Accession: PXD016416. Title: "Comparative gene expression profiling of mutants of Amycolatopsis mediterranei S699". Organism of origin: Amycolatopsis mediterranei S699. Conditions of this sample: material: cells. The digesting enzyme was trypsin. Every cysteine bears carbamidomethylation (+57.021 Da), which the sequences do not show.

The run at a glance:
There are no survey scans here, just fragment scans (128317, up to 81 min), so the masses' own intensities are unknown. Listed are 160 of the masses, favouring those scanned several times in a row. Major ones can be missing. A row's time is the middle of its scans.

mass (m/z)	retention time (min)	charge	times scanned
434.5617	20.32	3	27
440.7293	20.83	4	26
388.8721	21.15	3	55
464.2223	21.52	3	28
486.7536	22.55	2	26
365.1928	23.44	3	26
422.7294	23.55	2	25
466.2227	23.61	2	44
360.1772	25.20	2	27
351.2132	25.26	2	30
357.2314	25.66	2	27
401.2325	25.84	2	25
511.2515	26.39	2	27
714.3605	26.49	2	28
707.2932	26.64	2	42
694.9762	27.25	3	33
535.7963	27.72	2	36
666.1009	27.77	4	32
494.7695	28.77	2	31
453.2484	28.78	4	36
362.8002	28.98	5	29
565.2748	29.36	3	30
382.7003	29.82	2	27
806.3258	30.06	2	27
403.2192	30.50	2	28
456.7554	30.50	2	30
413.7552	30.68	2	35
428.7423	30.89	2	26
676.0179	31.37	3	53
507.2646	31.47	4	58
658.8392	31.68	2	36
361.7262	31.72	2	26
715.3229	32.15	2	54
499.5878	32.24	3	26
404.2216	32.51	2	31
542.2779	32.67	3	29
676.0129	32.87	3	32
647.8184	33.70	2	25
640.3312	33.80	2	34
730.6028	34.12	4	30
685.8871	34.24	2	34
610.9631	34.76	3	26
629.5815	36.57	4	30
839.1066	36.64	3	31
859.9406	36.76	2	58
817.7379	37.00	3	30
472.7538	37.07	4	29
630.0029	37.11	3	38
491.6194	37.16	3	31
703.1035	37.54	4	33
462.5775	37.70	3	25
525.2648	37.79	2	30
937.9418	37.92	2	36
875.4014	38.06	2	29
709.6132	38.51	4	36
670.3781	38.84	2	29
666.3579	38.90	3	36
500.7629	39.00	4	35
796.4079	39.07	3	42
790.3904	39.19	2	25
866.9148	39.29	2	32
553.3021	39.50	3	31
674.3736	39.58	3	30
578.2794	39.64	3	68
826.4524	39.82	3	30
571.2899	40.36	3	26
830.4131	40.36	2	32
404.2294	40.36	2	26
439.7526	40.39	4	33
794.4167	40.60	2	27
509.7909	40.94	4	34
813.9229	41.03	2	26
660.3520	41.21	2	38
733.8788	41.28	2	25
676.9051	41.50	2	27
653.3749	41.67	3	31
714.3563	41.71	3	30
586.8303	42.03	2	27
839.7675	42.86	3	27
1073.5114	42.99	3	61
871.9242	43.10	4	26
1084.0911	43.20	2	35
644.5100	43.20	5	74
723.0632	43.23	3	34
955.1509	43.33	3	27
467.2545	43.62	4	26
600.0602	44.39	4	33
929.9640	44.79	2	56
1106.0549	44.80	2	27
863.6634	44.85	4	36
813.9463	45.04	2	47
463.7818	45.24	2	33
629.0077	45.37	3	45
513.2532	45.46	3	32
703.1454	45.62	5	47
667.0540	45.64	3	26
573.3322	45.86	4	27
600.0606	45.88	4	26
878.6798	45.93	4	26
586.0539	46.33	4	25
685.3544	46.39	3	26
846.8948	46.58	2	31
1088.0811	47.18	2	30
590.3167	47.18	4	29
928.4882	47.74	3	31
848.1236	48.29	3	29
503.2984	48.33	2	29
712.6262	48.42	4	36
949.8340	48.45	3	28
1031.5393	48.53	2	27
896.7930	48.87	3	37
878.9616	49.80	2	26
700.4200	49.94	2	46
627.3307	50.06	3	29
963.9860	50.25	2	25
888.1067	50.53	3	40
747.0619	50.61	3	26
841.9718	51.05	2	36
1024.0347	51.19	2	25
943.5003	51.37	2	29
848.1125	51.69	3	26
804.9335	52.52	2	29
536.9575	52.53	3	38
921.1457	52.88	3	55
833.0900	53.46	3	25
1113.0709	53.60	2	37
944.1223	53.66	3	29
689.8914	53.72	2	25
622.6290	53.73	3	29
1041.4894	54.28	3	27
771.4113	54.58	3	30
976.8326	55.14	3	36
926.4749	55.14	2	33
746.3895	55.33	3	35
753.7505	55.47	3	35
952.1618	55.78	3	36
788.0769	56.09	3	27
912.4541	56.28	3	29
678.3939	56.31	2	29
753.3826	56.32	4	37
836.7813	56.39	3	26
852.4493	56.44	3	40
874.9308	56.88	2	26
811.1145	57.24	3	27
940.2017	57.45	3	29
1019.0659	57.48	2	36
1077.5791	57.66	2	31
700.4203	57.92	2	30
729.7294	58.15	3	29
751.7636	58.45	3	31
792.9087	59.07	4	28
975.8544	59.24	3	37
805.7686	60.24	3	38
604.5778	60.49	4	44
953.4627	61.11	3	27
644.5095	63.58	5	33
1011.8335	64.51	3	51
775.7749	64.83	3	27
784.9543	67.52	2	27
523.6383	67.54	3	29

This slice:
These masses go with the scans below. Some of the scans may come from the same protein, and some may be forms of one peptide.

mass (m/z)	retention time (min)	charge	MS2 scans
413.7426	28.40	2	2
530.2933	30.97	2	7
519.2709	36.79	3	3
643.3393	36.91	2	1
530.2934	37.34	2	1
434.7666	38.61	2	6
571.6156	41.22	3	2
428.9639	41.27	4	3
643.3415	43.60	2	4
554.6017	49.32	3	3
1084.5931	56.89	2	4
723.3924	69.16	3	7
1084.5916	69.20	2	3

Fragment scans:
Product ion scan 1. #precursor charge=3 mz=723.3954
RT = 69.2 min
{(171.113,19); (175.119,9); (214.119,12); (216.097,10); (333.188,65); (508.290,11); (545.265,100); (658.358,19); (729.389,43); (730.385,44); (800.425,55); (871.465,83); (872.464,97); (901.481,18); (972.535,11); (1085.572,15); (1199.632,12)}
Peak labels:
y1 +R: 175.119
y3 +GT: 333.188
y5 +PD: 545.265
y6 +L: 658.358
y7 +A: 729.389
y8 +A: 800.425
y9 +A: 871.465
b2 +VA: 171.113
y4-17^2+: 216.097
int(NV): 214.119
Proposed peptide: VASGASVSQLIANVAAALPDGTR
Confidence in the match: highly likely, 90%
Protein: Aminotransferase class V (RAM_32530, A0A9R0UBF3)

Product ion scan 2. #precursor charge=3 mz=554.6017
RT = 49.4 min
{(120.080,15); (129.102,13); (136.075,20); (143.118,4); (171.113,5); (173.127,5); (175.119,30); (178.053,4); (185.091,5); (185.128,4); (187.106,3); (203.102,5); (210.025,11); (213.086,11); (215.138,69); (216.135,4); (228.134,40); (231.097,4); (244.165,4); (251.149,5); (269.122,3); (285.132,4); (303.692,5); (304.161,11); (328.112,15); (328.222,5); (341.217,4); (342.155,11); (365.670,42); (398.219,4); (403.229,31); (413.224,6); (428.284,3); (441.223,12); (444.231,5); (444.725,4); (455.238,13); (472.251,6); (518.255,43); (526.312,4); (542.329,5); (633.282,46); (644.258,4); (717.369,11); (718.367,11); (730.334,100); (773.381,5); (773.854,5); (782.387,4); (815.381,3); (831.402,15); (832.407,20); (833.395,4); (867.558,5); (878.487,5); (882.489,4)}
Peak labels:
y1 +R: 175.119
y3 +VE: 403.229
y4 +D: 518.255
y5 +D: 633.282
y6 +P: 730.334
y6^2+: 365.670
b3 +VGF: 304.161
b4 +H: 441.223
b6 +LY: 717.369
a2: 129.102
parent^2+: 831.402
int(PD-28): 185.091
int(PD): 213.086
int(HL): 251.149
int(FH): 285.132
int(PDD): 328.112
int(GFH): 342.155
int(FHL): 398.219
int(GFHL): 455.238
immonium F: 120.080
immonium Y: 136.075
Proposed peptide: VGFHLYNTPDDVER
Confidence in the match: almost certain, 99%
Protein: Aminotransferase class V (RAM_32530, A0A9R0UBF3)

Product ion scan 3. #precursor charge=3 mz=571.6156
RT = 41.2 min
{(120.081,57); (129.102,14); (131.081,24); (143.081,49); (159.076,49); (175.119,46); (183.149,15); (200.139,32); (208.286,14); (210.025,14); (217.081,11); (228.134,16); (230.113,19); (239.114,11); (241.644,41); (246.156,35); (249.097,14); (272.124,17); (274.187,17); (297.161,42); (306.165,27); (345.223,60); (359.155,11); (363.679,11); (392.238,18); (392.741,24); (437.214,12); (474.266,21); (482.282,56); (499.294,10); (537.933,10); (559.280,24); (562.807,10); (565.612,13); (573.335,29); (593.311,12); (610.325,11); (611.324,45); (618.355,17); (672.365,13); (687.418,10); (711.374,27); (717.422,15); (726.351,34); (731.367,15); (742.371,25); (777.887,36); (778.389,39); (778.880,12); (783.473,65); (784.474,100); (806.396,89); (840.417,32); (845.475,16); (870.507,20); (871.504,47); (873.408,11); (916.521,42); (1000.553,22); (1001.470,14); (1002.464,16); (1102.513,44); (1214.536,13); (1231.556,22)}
Peak labels:
y1 +R: 175.119
y2 +A: 246.156
y3 +V: 345.223
y4 +H: 482.282
y4^2+: 241.644
y5 +E: 611.324
y5^2+: 306.165
y6 +D: 726.351
y6^2+: 363.679
y7^2+ +F: 437.214
y8 +E: 1002.464
y10 +PD: 1214.536
y12^2+ +IR: 742.371
y13^2+ +A: 777.887
y14^2+ +G: 806.396
y14^3+: 537.933
b2 +TG: 159.076
b3 +A: 230.113
b5 +IR: 499.294
b7 +PD: 711.374
b8 +E: 840.417
b10 +FD: 1102.513
b11 +E: 1231.556
y5-18: 593.311
y5-18^2+: 297.161
a2: 131.081
parent-18^3+: 565.612
immonium F: 120.081
y13^2+ isotope: 778.389
Proposed peptide: TGAIRPDEFDEHVAR
Confidence in the match: almost certain, 99%
Protein: Aminotransferase class V (RAM_32530, A0A9R0UBF3)

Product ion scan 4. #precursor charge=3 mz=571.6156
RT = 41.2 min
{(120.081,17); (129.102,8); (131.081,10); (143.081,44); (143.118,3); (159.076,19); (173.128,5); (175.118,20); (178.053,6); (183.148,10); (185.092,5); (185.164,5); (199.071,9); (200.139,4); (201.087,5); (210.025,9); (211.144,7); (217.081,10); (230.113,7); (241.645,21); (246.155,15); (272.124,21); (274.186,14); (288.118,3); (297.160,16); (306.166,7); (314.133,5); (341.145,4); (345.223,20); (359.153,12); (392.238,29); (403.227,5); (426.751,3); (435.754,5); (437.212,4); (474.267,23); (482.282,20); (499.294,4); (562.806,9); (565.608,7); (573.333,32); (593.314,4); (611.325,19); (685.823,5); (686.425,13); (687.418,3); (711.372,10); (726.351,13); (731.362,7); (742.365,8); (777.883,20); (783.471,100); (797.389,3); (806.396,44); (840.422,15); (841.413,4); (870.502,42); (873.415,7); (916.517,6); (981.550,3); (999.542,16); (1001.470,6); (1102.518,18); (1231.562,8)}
Same precursor as scan 3 and at about the same time. Recurring here: that scan's y4^2+, y5, y5^2+, y6, y7^2+, y12^2+, y13^2+ and y14^2+.
Peak labels:
y1 +R: 175.118
y2 +A: 246.155
y3 +V: 345.223
y4 +H: 482.282
y4^2+: 241.645
y5 +E: 611.325
y5^2+: 306.166
y6 +D: 726.351
y7 +F: 873.415
y7^2+: 437.212
y11^2+: 685.823
y12^2+ +I: 742.365
y13^2+ +A: 777.883
y14^2+ +G: 806.396
b2 +TG: 159.076
b3 +A: 230.113
b5 +IR: 499.294
b7 +PD: 711.372
b8 +E: 840.422
b10 +FD: 1102.518
b11 +E: 1231.562
y5-18: 593.314
y5-18^2+: 297.160
y14-18^2+: 797.389
a2: 131.081
parent-18^3+: 565.608
immonium F: 120.081
Proposed peptide: TGAIRPDEFDEHVAR
Confidence in the match: almost certain, 99%
Protein: Aminotransferase class V (RAM_32530, A0A9R0UBF3)

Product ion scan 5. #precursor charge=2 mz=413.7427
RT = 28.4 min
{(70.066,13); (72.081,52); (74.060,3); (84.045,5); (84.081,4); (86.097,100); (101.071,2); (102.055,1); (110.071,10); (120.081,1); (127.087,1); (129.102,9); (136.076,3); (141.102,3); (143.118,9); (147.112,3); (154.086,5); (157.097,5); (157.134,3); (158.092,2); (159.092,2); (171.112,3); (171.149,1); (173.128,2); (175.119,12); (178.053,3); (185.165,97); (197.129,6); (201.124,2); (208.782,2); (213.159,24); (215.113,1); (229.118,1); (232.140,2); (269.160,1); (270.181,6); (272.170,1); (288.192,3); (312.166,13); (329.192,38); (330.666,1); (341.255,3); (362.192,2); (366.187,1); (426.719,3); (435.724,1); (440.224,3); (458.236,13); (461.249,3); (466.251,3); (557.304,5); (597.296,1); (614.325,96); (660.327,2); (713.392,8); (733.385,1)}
Peak labels:
y1 +R: 175.119
y2 +G: 232.140
y3 +P: 329.192
y4 +E: 458.236
y5 +V: 557.304
y6 +G: 614.325
y7 +V: 713.392
b2 +LV: 213.159
b3 +G: 270.181
y1-17: 158.092
y2-17: 215.113
y3-17: 312.166
y4-18: 440.224
y6-17: 597.296
a2: 185.165
int(VG-28): 129.102
int(VG): 157.097
int(VE-28): 201.124
int(VE): 229.118
immonium P: 70.066
immonium V: 72.081
immonium E-18: 84.045
immonium L/I: 86.097
immonium E: 102.055
Proposed peptide: LVGVEPGR
Confidence in the match: almost certain, 99%
Protein: Aminotransferase class V (RAM_32530, A0A9R0UBF3)

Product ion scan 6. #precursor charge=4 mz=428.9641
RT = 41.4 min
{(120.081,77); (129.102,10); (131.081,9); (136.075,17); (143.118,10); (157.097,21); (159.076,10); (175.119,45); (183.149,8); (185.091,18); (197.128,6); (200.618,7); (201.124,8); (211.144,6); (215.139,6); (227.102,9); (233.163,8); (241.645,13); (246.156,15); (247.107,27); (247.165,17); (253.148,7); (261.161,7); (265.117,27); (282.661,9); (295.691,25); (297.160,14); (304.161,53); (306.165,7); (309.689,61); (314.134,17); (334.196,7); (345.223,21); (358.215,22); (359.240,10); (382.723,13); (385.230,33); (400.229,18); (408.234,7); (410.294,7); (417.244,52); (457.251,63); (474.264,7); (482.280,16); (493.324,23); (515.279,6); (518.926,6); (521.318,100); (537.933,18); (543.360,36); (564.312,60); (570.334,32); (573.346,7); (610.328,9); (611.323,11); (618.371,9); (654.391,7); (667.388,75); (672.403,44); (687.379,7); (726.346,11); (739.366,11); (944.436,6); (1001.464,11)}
Same neutral mass as scan 3, at another charge and at about the same time. The peaks in common include that scan's y2, y3, y4, y4^2+, y5, y5^2+, y6 and y14^3+.
Peak labels:
y1 +R: 175.119
y2 +A: 246.156
y3 +V: 345.223
y4 +H: 482.280
y4^2+: 241.645
y5 +E: 611.323
y5^2+: 306.165
y6 +D: 726.346
y13^3+: 518.926
y14^3+ +G: 537.933
b2 +TG: 159.076
y5-18^2+: 297.160
a2: 131.081
immonium F: 120.081
Proposed peptide: TGAIRPDEFDEHVAR
Confidence in the match: almost certain, 99%
Protein: Aminotransferase class V (RAM_32530, A0A9R0UBF3)
Likely interfering peptide: GPRPLPPLGPQR (3+), giving y3 400.229, b4 408.234, y4 457.251, b5 521.318, y5 570.334, b6 618.371, y6 667.388

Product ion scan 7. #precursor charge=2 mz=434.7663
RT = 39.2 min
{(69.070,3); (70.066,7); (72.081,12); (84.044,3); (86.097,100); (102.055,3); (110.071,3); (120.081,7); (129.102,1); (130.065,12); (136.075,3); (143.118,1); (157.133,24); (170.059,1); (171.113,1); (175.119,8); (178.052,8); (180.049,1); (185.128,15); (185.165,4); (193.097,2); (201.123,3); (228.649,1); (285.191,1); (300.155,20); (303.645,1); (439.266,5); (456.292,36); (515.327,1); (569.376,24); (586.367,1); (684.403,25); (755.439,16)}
Peak labels:
y1 +R: 175.119
y4 +PAL: 456.292
y4^2+: 228.649
y5 +L: 569.376
y5^2+: 285.191
y6 +D: 684.403
y7 +A: 755.439
b2 +IA: 185.128
b3 +D: 300.155
y4-17: 439.266
a2: 157.133
immonium P: 70.066
immonium L/I: 86.097
Proposed peptide: IADLPALR
Confidence in the match: almost certain, 99%
Protein: Aminotransferase class V (RAM_32530, A0A9R0UBF3)

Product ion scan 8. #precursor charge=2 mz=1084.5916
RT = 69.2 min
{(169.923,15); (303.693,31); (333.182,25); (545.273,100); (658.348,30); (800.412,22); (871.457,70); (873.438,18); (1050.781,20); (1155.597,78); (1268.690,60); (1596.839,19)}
Same neutral mass as scan 1, at another charge and at about the same time. Recurring here: scan 1's y3, y5, y6, y8 and y9.
Peak labels:
y3 +GTR: 333.182
y5 +PD: 545.273
y6 +L: 658.348
y8 +AA: 800.412
y9 +A: 871.457
y12 +ANV: 1155.597
y13 +I: 1268.690
y16 +SQL: 1596.839
Proposed peptide: VASGASVSQLIANVAAALPDGTR
Confidence in the match: highly likely, 90%
Protein: Aminotransferase class V (RAM_32530, A0A9R0UBF3)

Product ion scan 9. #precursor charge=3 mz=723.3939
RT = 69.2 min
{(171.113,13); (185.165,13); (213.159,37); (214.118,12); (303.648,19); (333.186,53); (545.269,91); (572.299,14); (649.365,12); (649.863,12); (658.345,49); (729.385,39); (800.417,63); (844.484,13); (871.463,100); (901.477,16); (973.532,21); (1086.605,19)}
Same precursor as scan 1 and at about the same time. Recurring here: scan 1's b2, y3, y5, y6, y7, y8 and y9.
Peak labels:
y3 +GTR: 333.186
y5 +PD: 545.269
y6 +L: 658.345
y7 +A: 729.385
y8 +A: 800.417
y9 +A: 871.463
b2 +VA: 171.113
b7: 572.299
int(NV): 214.118
Proposed peptide: VASGASVSQLIANVAAALPDGTR
Confidence in the match: highly likely, 90%
Protein: Aminotransferase class V (RAM_32530, A0A9R0UBF3)

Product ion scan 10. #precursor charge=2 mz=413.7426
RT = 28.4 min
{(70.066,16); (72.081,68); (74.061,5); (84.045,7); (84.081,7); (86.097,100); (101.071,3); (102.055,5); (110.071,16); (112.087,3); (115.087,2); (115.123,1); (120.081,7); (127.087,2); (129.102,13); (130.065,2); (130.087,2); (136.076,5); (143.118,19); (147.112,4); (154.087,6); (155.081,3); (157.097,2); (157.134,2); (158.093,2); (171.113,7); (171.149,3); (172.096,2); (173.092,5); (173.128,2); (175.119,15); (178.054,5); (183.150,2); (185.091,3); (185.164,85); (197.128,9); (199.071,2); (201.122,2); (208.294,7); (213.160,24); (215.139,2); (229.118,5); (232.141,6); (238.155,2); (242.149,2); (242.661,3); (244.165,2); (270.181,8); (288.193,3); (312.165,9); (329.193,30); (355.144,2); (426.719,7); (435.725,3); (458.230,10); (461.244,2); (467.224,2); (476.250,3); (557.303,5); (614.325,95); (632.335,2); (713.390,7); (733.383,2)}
Same precursor as scan 5 and at about the same time. Recurring here: that scan's b3, y1, y2, y3, y4, y5, y6 and y7.
Peak labels:
y1 +R: 175.119
y2 +G: 232.141
y3 +P: 329.193
y4 +E: 458.230
y5 +V: 557.303
y6 +G: 614.325
y7 +V: 713.390
b2 +LV: 213.160
b3 +G: 270.181
y1-17: 158.093
y3-17: 312.165
a2: 185.164
int(PG-28): 127.087
int(VG-28): 129.102
int(PG): 155.081
int(VG): 157.097
int(VE-28): 201.122
int(VE): 229.118
immonium P: 70.066
immonium V: 72.081
immonium E-18: 84.045
immonium L/I: 86.097
immonium E: 102.055
immonium R-17: 112.087
Proposed peptide: LVGVEPGR
Confidence in the match: almost certain, 99%
Protein: Aminotransferase class V (RAM_32530, A0A9R0UBF3)

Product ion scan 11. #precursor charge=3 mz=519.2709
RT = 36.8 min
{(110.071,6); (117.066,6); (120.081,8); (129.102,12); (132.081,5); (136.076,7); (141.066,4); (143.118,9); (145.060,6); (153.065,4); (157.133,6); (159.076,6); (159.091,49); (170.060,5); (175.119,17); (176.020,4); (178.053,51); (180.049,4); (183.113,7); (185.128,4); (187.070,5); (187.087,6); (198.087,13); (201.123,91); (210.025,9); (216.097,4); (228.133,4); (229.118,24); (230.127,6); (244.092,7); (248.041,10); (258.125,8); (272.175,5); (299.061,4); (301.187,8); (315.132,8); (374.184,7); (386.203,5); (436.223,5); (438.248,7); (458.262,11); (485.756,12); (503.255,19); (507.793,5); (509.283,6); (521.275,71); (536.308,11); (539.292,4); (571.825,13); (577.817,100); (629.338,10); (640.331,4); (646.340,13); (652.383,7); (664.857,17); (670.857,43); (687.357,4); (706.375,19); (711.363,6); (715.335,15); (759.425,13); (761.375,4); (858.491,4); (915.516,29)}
Peak labels:
y1 +R: 175.119
y4 +AQE: 503.255
y6 +PD: 715.335
y7^2+ +R: 436.223
y8^2+ +V: 485.756
y9^2+ +A: 521.275
y10^2+ +L: 577.817
y11^2+ +W: 670.857
y12^2+ +A: 706.375
b2 +GS: 145.060
b3 +A: 216.097
b3-18: 198.087
a2: 117.066
int(SA-18): 141.066
int(LA-28): 157.133
int(SA): 159.076
int(LA): 185.128
int(DA): 187.070
int(AW-28): 230.127
int(AW): 258.125
int(DAQ): 315.132
immonium W: 159.091
Proposed peptide: GSAWLAVRPDAQER
Confidence in the match: almost certain, 99%
Protein: Aminotransferase class V (RAM_32530, A0A9R0UBF3)
Likely interfering peptide: DLADAGVGVLHAHGPK (3+), giving b2 229.118, y3 301.187, y4 438.248, y5 509.283, y6 646.340, y7 759.425, y8 858.491, y9 915.516

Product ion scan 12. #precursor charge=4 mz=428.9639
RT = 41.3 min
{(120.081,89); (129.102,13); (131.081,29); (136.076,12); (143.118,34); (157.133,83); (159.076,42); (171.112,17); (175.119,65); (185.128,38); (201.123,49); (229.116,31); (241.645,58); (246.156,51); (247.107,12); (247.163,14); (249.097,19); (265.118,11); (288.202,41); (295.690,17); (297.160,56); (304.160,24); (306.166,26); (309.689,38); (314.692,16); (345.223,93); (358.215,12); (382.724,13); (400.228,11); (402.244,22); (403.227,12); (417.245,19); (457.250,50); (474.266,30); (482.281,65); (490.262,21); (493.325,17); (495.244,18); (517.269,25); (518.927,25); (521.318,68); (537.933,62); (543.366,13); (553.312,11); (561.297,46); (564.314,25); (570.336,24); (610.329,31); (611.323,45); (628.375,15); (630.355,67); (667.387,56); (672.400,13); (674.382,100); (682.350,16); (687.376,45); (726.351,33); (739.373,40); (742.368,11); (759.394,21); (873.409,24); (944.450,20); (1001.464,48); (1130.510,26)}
Same precursor as scan 6 and at about the same time. Recurring here: scan 6's y3, y4, y4^2+, y5, y5^2+, y6, y13^3+ and y14^3+.
Peak labels:
y1 +R: 175.119
y2 +A: 246.156
y3 +V: 345.223
y4 +H: 482.281
y4^2+: 241.645
y5 +E: 611.323
y5^2+: 306.166
y6 +D: 726.351
y12^2+: 742.368
y12^3+: 495.244
y13^3+ +A: 518.927
y14^3+ +G: 537.933
b2 +TG: 159.076
y5-18^2+: 297.160
a2: 131.081
immonium F: 120.081
Proposed peptide: TGAIRPDEFDEHVAR
Confidence in the match: almost certain, 99%
Protein: Aminotransferase class V (RAM_32530, A0A9R0UBF3)
Likely interfering peptide: GPRPLPPLGPQR (3+), giving y3 400.228, y4 457.250, b5 521.318, y5 570.336, y6 667.387

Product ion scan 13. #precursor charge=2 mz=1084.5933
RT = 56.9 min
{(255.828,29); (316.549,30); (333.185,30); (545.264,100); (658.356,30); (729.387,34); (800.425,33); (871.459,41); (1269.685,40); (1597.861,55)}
Same precursor as scan 8, but 12 min earlier. Recurring here: scan 8's y3, y5, y6, y8 and y9.
Peak labels:
y3 +GTR: 333.185
y5 +PD: 545.264
y6 +L: 658.356
y7 +A: 729.387
y8 +A: 800.425
y9 +A: 871.459
Proposed peptide: VASGASVSQLIANVAAALPDGTR
Confidence in the match: highly likely, 90%
Protein: Aminotransferase class V (RAM_32530, A0A9R0UBF3)

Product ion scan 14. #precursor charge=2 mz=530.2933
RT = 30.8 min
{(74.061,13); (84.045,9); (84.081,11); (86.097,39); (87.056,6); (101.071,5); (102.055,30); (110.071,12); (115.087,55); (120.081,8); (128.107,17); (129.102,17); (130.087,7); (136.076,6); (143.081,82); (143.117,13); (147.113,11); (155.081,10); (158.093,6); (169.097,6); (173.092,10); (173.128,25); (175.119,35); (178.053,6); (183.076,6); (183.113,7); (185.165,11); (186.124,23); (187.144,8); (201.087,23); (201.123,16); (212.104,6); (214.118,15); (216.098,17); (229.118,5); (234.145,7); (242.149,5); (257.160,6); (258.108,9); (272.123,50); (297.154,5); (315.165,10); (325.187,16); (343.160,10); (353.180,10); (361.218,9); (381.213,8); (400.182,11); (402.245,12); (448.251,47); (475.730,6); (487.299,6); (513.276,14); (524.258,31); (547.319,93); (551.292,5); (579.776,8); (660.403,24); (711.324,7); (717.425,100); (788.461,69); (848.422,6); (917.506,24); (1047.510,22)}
Peak labels:
y1 +R: 175.119
y3 +SV: 361.218
y4 +S: 448.251
y5 +V: 547.319
y6 +I: 660.403
y7 +G: 717.425
y8 +A: 788.461
y9 +E: 917.506
b2 +AA: 143.081
b3 +E: 272.123
b4 +A: 343.160
b5 +G: 400.182
y1-17: 158.093
y2-17: 257.160
a2: 115.087
a4: 315.165
int(AE-28): 173.092
int(AE-18): 183.076
int(AE): 201.087
int(AGI): 242.149
int(EAG): 258.108
immonium E-18: 84.045
immonium L/I: 86.097
immonium E: 102.055
Proposed peptide: AAEAGIVSSVR
Confidence in the match: almost certain, 99%
Protein: Aminotransferase class V (RAM_32530, A0A9R0UBF3)

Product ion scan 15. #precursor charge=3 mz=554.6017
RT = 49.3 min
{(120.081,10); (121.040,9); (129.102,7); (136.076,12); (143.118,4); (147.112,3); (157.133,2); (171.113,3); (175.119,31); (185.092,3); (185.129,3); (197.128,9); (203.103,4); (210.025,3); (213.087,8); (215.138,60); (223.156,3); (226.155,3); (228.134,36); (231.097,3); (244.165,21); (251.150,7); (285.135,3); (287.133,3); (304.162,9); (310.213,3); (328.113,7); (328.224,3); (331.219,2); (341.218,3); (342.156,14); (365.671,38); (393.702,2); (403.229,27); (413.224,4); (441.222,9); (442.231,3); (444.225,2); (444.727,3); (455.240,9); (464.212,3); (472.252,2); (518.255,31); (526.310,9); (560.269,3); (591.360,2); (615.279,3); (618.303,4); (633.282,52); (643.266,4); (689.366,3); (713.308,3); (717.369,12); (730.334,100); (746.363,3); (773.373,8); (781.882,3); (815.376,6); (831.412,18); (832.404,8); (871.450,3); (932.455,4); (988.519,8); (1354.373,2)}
The same precursor as scan 2 and at about the same time. The peaks in common include scan 2's b4, b6, y1, y3, y4, y5, y6 and y6^2+.
Peak labels:
y1 +R: 175.119
y3 +VE: 403.229
y4 +D: 518.255
y5 +D: 633.282
y6 +P: 730.334
y6^2+: 365.671
b3 +VGF: 304.162
b4 +H: 441.222
b6 +LY: 717.369
b7 +N: 831.412
b8 +T: 932.455
y2-17: 287.133
y6-17: 713.308
y8-18^2+: 464.212
a2: 129.102
int(PD-28): 185.092
int(PD): 213.087
int(HL-28): 223.156
int(HL): 251.150
int(FH): 285.135
int(PDD): 328.113
int(GFH): 342.156
int(GFHL): 455.240
immonium F: 120.081
immonium Y: 136.076
Proposed peptide: VGFHLYNTPDDVER
Confidence in the match: almost certain, 99%
Protein: Aminotransferase class V (RAM_32530, A0A9R0UBF3)

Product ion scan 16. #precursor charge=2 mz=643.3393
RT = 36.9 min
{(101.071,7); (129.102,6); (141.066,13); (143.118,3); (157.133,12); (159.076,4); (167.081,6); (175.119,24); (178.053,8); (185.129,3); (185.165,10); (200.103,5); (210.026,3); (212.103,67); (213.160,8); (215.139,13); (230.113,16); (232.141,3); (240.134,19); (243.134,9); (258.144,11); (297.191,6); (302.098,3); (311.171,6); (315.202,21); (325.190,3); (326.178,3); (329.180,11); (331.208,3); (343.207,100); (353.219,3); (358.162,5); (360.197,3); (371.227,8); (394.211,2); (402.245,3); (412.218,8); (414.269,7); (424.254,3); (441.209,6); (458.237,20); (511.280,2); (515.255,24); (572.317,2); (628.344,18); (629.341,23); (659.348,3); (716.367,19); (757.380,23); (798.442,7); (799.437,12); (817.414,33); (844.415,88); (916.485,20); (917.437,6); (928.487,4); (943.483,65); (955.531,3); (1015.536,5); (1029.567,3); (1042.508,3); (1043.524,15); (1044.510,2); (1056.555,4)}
Peak labels:
y1 +R: 175.119
y3 +PA: 343.207
y4 +D: 458.237
y5 +G: 515.255
y7 +LE: 757.380
y8 +S: 844.415
y10 +IV: 1056.555
b2 +GT: 159.076
b3 +A: 230.113
b10: 943.483
y3-17: 326.178
y4-17: 441.209
b2-18: 141.066
b3-18: 212.103
b4-18: 325.190
b5-18: 424.254
b6-18: 511.280
int(AI-28): 157.133
int(AI): 185.129
int(IV-28): 185.165
int(IV): 213.160
int(LE-28): 215.139
int(LE): 243.134
int(EGD): 302.098
Proposed peptide: GTAIVSLEGDPAR
Confidence in the match: almost certain, 98%
Protein: Aminotransferase class V (RAM_32530, A0A9R0UBF3)
Likely interfering peptide: GTVLVTGGAEGLGR (2+), giving y2 232.141, b3 258.144, b4 371.227, y4 402.245, y7 659.348, y8 716.367, y9 817.414, y10 916.485, y11 1029.567

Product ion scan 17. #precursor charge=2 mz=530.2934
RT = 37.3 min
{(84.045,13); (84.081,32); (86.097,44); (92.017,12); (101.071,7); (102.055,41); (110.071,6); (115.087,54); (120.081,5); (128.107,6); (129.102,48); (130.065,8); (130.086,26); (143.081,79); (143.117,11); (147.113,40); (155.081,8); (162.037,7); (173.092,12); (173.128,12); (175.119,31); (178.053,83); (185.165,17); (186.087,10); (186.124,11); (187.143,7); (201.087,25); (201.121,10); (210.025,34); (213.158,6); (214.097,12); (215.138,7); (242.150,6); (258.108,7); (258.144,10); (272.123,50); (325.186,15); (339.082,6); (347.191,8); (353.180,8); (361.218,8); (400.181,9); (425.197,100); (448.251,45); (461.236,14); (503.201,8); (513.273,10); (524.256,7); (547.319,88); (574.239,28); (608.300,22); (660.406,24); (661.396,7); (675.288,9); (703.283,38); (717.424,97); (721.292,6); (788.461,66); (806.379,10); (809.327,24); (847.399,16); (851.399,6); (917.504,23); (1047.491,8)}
The same precursor as scan 14, but 7 min later. Shared peaks include that scan's y1, y3, y4, y5, y6, y7, y8 and y9.
Peak labels:
y1 +R: 175.119
y3 +SV: 361.218
y4 +S: 448.251
y5 +V: 547.319
y6 +I: 660.406
y7 +G: 717.424
y8 +A: 788.461
y9 +E: 917.504
b2 +AA: 143.081
b3 +E: 272.123
b5 +AG: 400.181
a2: 115.087
int(AE-28): 173.092
int(IV-28): 185.165
int(AE): 201.087
int(IV): 213.158
int(AGI): 242.150
int(EAG): 258.108
immonium E-18: 84.045
immonium L/I: 86.097
immonium E: 102.055
Proposed peptide: AAEAGIVSSVR
Confidence in the match: almost certain, 99%
Protein: Aminotransferase class V (RAM_32530, A0A9R0UBF3)

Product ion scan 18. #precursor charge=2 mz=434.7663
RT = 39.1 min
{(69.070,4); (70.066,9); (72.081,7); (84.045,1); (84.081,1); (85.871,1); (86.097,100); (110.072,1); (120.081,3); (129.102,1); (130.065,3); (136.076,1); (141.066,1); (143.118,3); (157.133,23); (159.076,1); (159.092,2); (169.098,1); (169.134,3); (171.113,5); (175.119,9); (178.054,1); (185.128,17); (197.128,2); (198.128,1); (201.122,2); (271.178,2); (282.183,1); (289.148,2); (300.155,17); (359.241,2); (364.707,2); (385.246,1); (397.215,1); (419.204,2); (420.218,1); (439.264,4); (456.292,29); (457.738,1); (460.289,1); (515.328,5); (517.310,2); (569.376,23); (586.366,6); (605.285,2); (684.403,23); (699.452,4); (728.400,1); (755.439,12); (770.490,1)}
Same precursor as scan 7 and at about the same time. The peaks in common include scan 7's b2, b3, y1, y4, y5, y6 and y7.
Peak labels:
y1 +R: 175.119
y3 +AL: 359.241
y4 +P: 456.292
y5 +L: 569.376
y6 +D: 684.403
y7 +A: 755.439
b2 +IA: 185.128
b3 +D: 300.155
y2-17: 271.178
y4-17: 439.264
a2: 157.133
int(PA): 169.098
int(LPA): 282.183
immonium P: 70.066
immonium L/I: 86.097
Proposed peptide: IADLPALR
Confidence in the match: almost certain, 99%
Protein: Aminotransferase class V (RAM_32530, A0A9R0UBF3)
Likely interfering peptide: VALAGLVAR (2+), giving b2 171.113, y5 515.328, y6 586.366, y7 699.452, y8 770.490

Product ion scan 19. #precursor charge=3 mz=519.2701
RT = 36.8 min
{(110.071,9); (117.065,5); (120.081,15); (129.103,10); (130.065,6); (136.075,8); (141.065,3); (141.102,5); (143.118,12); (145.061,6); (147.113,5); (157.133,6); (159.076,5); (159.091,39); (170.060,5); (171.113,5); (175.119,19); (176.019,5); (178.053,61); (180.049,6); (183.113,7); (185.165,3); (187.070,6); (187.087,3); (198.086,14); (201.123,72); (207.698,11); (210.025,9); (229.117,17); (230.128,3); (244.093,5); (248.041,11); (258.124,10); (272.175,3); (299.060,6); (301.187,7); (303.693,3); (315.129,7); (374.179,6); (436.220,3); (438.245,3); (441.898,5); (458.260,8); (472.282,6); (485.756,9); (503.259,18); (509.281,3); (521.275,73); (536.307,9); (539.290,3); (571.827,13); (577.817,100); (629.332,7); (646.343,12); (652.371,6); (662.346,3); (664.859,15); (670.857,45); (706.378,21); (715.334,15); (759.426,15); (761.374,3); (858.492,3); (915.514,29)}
Same precursor as scan 11 and at about the same time. Shared peaks include scan 11's y4, y6, y7^2+, y8^2+, y9^2+, y10^2+, y11^2+ and y12^2+.
Peak labels:
y1 +R: 175.119
y4 +AQE: 503.259
y6 +PD: 715.334
y7^2+ +R: 436.220
y8^2+ +V: 485.756
y9^2+ +A: 521.275
y10^2+ +L: 577.817
y11^2+ +W: 670.857
y12^2+ +A: 706.378
b2 +GS: 145.061
y11-17^2+: 662.346
b3-18: 198.086
a2: 117.065
int(SA-18): 141.065
int(AV-28): 143.118
int(SA): 159.076
int(AV): 171.113
int(DA): 187.070
int(AW-28): 230.128
int(AW): 258.124
int(DAQ): 315.129
immonium W: 159.091
Proposed peptide: GSAWLAVRPDAQER
Confidence in the match: almost certain, 99%
Protein: Aminotransferase class V (RAM_32530, A0A9R0UBF3)
Likely interfering peptide: DLADAGVGVLHAHGPK (3+), giving y1 147.113, b2 229.117, y3 301.187, y4 438.245, y5 509.281, y6 646.343, y7 759.426, y8 858.492, y9 915.514

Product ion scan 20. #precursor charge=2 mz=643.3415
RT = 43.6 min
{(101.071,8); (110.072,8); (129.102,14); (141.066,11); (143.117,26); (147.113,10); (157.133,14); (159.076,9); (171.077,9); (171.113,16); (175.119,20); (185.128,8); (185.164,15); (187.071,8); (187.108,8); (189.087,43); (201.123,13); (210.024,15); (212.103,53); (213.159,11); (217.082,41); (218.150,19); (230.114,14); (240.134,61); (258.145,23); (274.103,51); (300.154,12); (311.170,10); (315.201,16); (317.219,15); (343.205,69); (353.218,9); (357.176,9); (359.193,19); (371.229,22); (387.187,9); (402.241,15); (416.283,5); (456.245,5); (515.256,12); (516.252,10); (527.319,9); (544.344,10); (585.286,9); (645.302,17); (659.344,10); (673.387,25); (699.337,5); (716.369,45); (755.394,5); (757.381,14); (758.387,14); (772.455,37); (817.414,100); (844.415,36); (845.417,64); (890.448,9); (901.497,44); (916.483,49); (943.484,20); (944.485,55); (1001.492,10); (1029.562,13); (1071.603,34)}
Same precursor as scan 16, but 7 min later. Shared peaks include that scan's b2, b3, y1, y3, y5, y7 and y8.
Peak labels:
y1 +R: 175.119
y3 +PA: 343.205
y5 +GD: 515.256
y7 +LE: 757.381
y8 +S: 844.415
b2 +GT: 159.076
b3 +A: 230.114
b2-18: 141.066
b3-18: 212.103
Proposed peptide: GTAIVSLEGDPAR
Confidence in the match: almost certain, 99%
Protein: Aminotransferase class V (RAM_32530, A0A9R0UBF3)

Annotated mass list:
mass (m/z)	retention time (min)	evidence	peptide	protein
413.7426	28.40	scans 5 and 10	LVGVEPGR	Aminotransferase class V (A0A9R0UBF3)
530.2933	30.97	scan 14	AAEAGIVSSVR	Aminotransferase class V (A0A9R0UBF3)
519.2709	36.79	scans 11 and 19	GSAWLAVRPDAQER	Aminotransferase class V (A0A9R0UBF3)
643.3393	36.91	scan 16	GTAIVSLEGDPAR	Aminotransferase class V (A0A9R0UBF3)
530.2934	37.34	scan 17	AAEAGIVSSVR	Aminotransferase class V (A0A9R0UBF3)
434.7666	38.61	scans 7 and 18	IADLPALR	Aminotransferase class V (A0A9R0UBF3)
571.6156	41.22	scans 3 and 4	TGAIRPDEFDEHVAR	Aminotransferase class V (A0A9R0UBF3)
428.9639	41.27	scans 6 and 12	TGAIRPDEFDEHVAR	Aminotransferase class V (A0A9R0UBF3)
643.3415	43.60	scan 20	GTAIVSLEGDPAR	Aminotransferase class V (A0A9R0UBF3)
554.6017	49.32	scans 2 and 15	VGFHLYNTPDDVER	Aminotransferase class V (A0A9R0UBF3)
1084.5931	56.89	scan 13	VASGASVSQLIANVAAALPDGTR	Aminotransferase class V (A0A9R0UBF3)
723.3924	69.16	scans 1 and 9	VASGASVSQLIANVAAALPDGTR	Aminotransferase class V (A0A9R0UBF3)
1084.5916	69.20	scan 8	VASGASVSQLIANVAAALPDGTR	Aminotransferase class V (A0A9R0UBF3)

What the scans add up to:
- Scans 1, 2, 3, 4, 5, 6, 7, 8, 9, 10, 11, 12, 13, 14, 15, 16, 17, 18, 19 and 20: 8 peptides of Aminotransferase class V (RAM_32530, A0A9R0UBF3). These scans cover residues 40-54, 62-92, 145-152, 196-209, 289-312 and 318-331 of its 337 residues.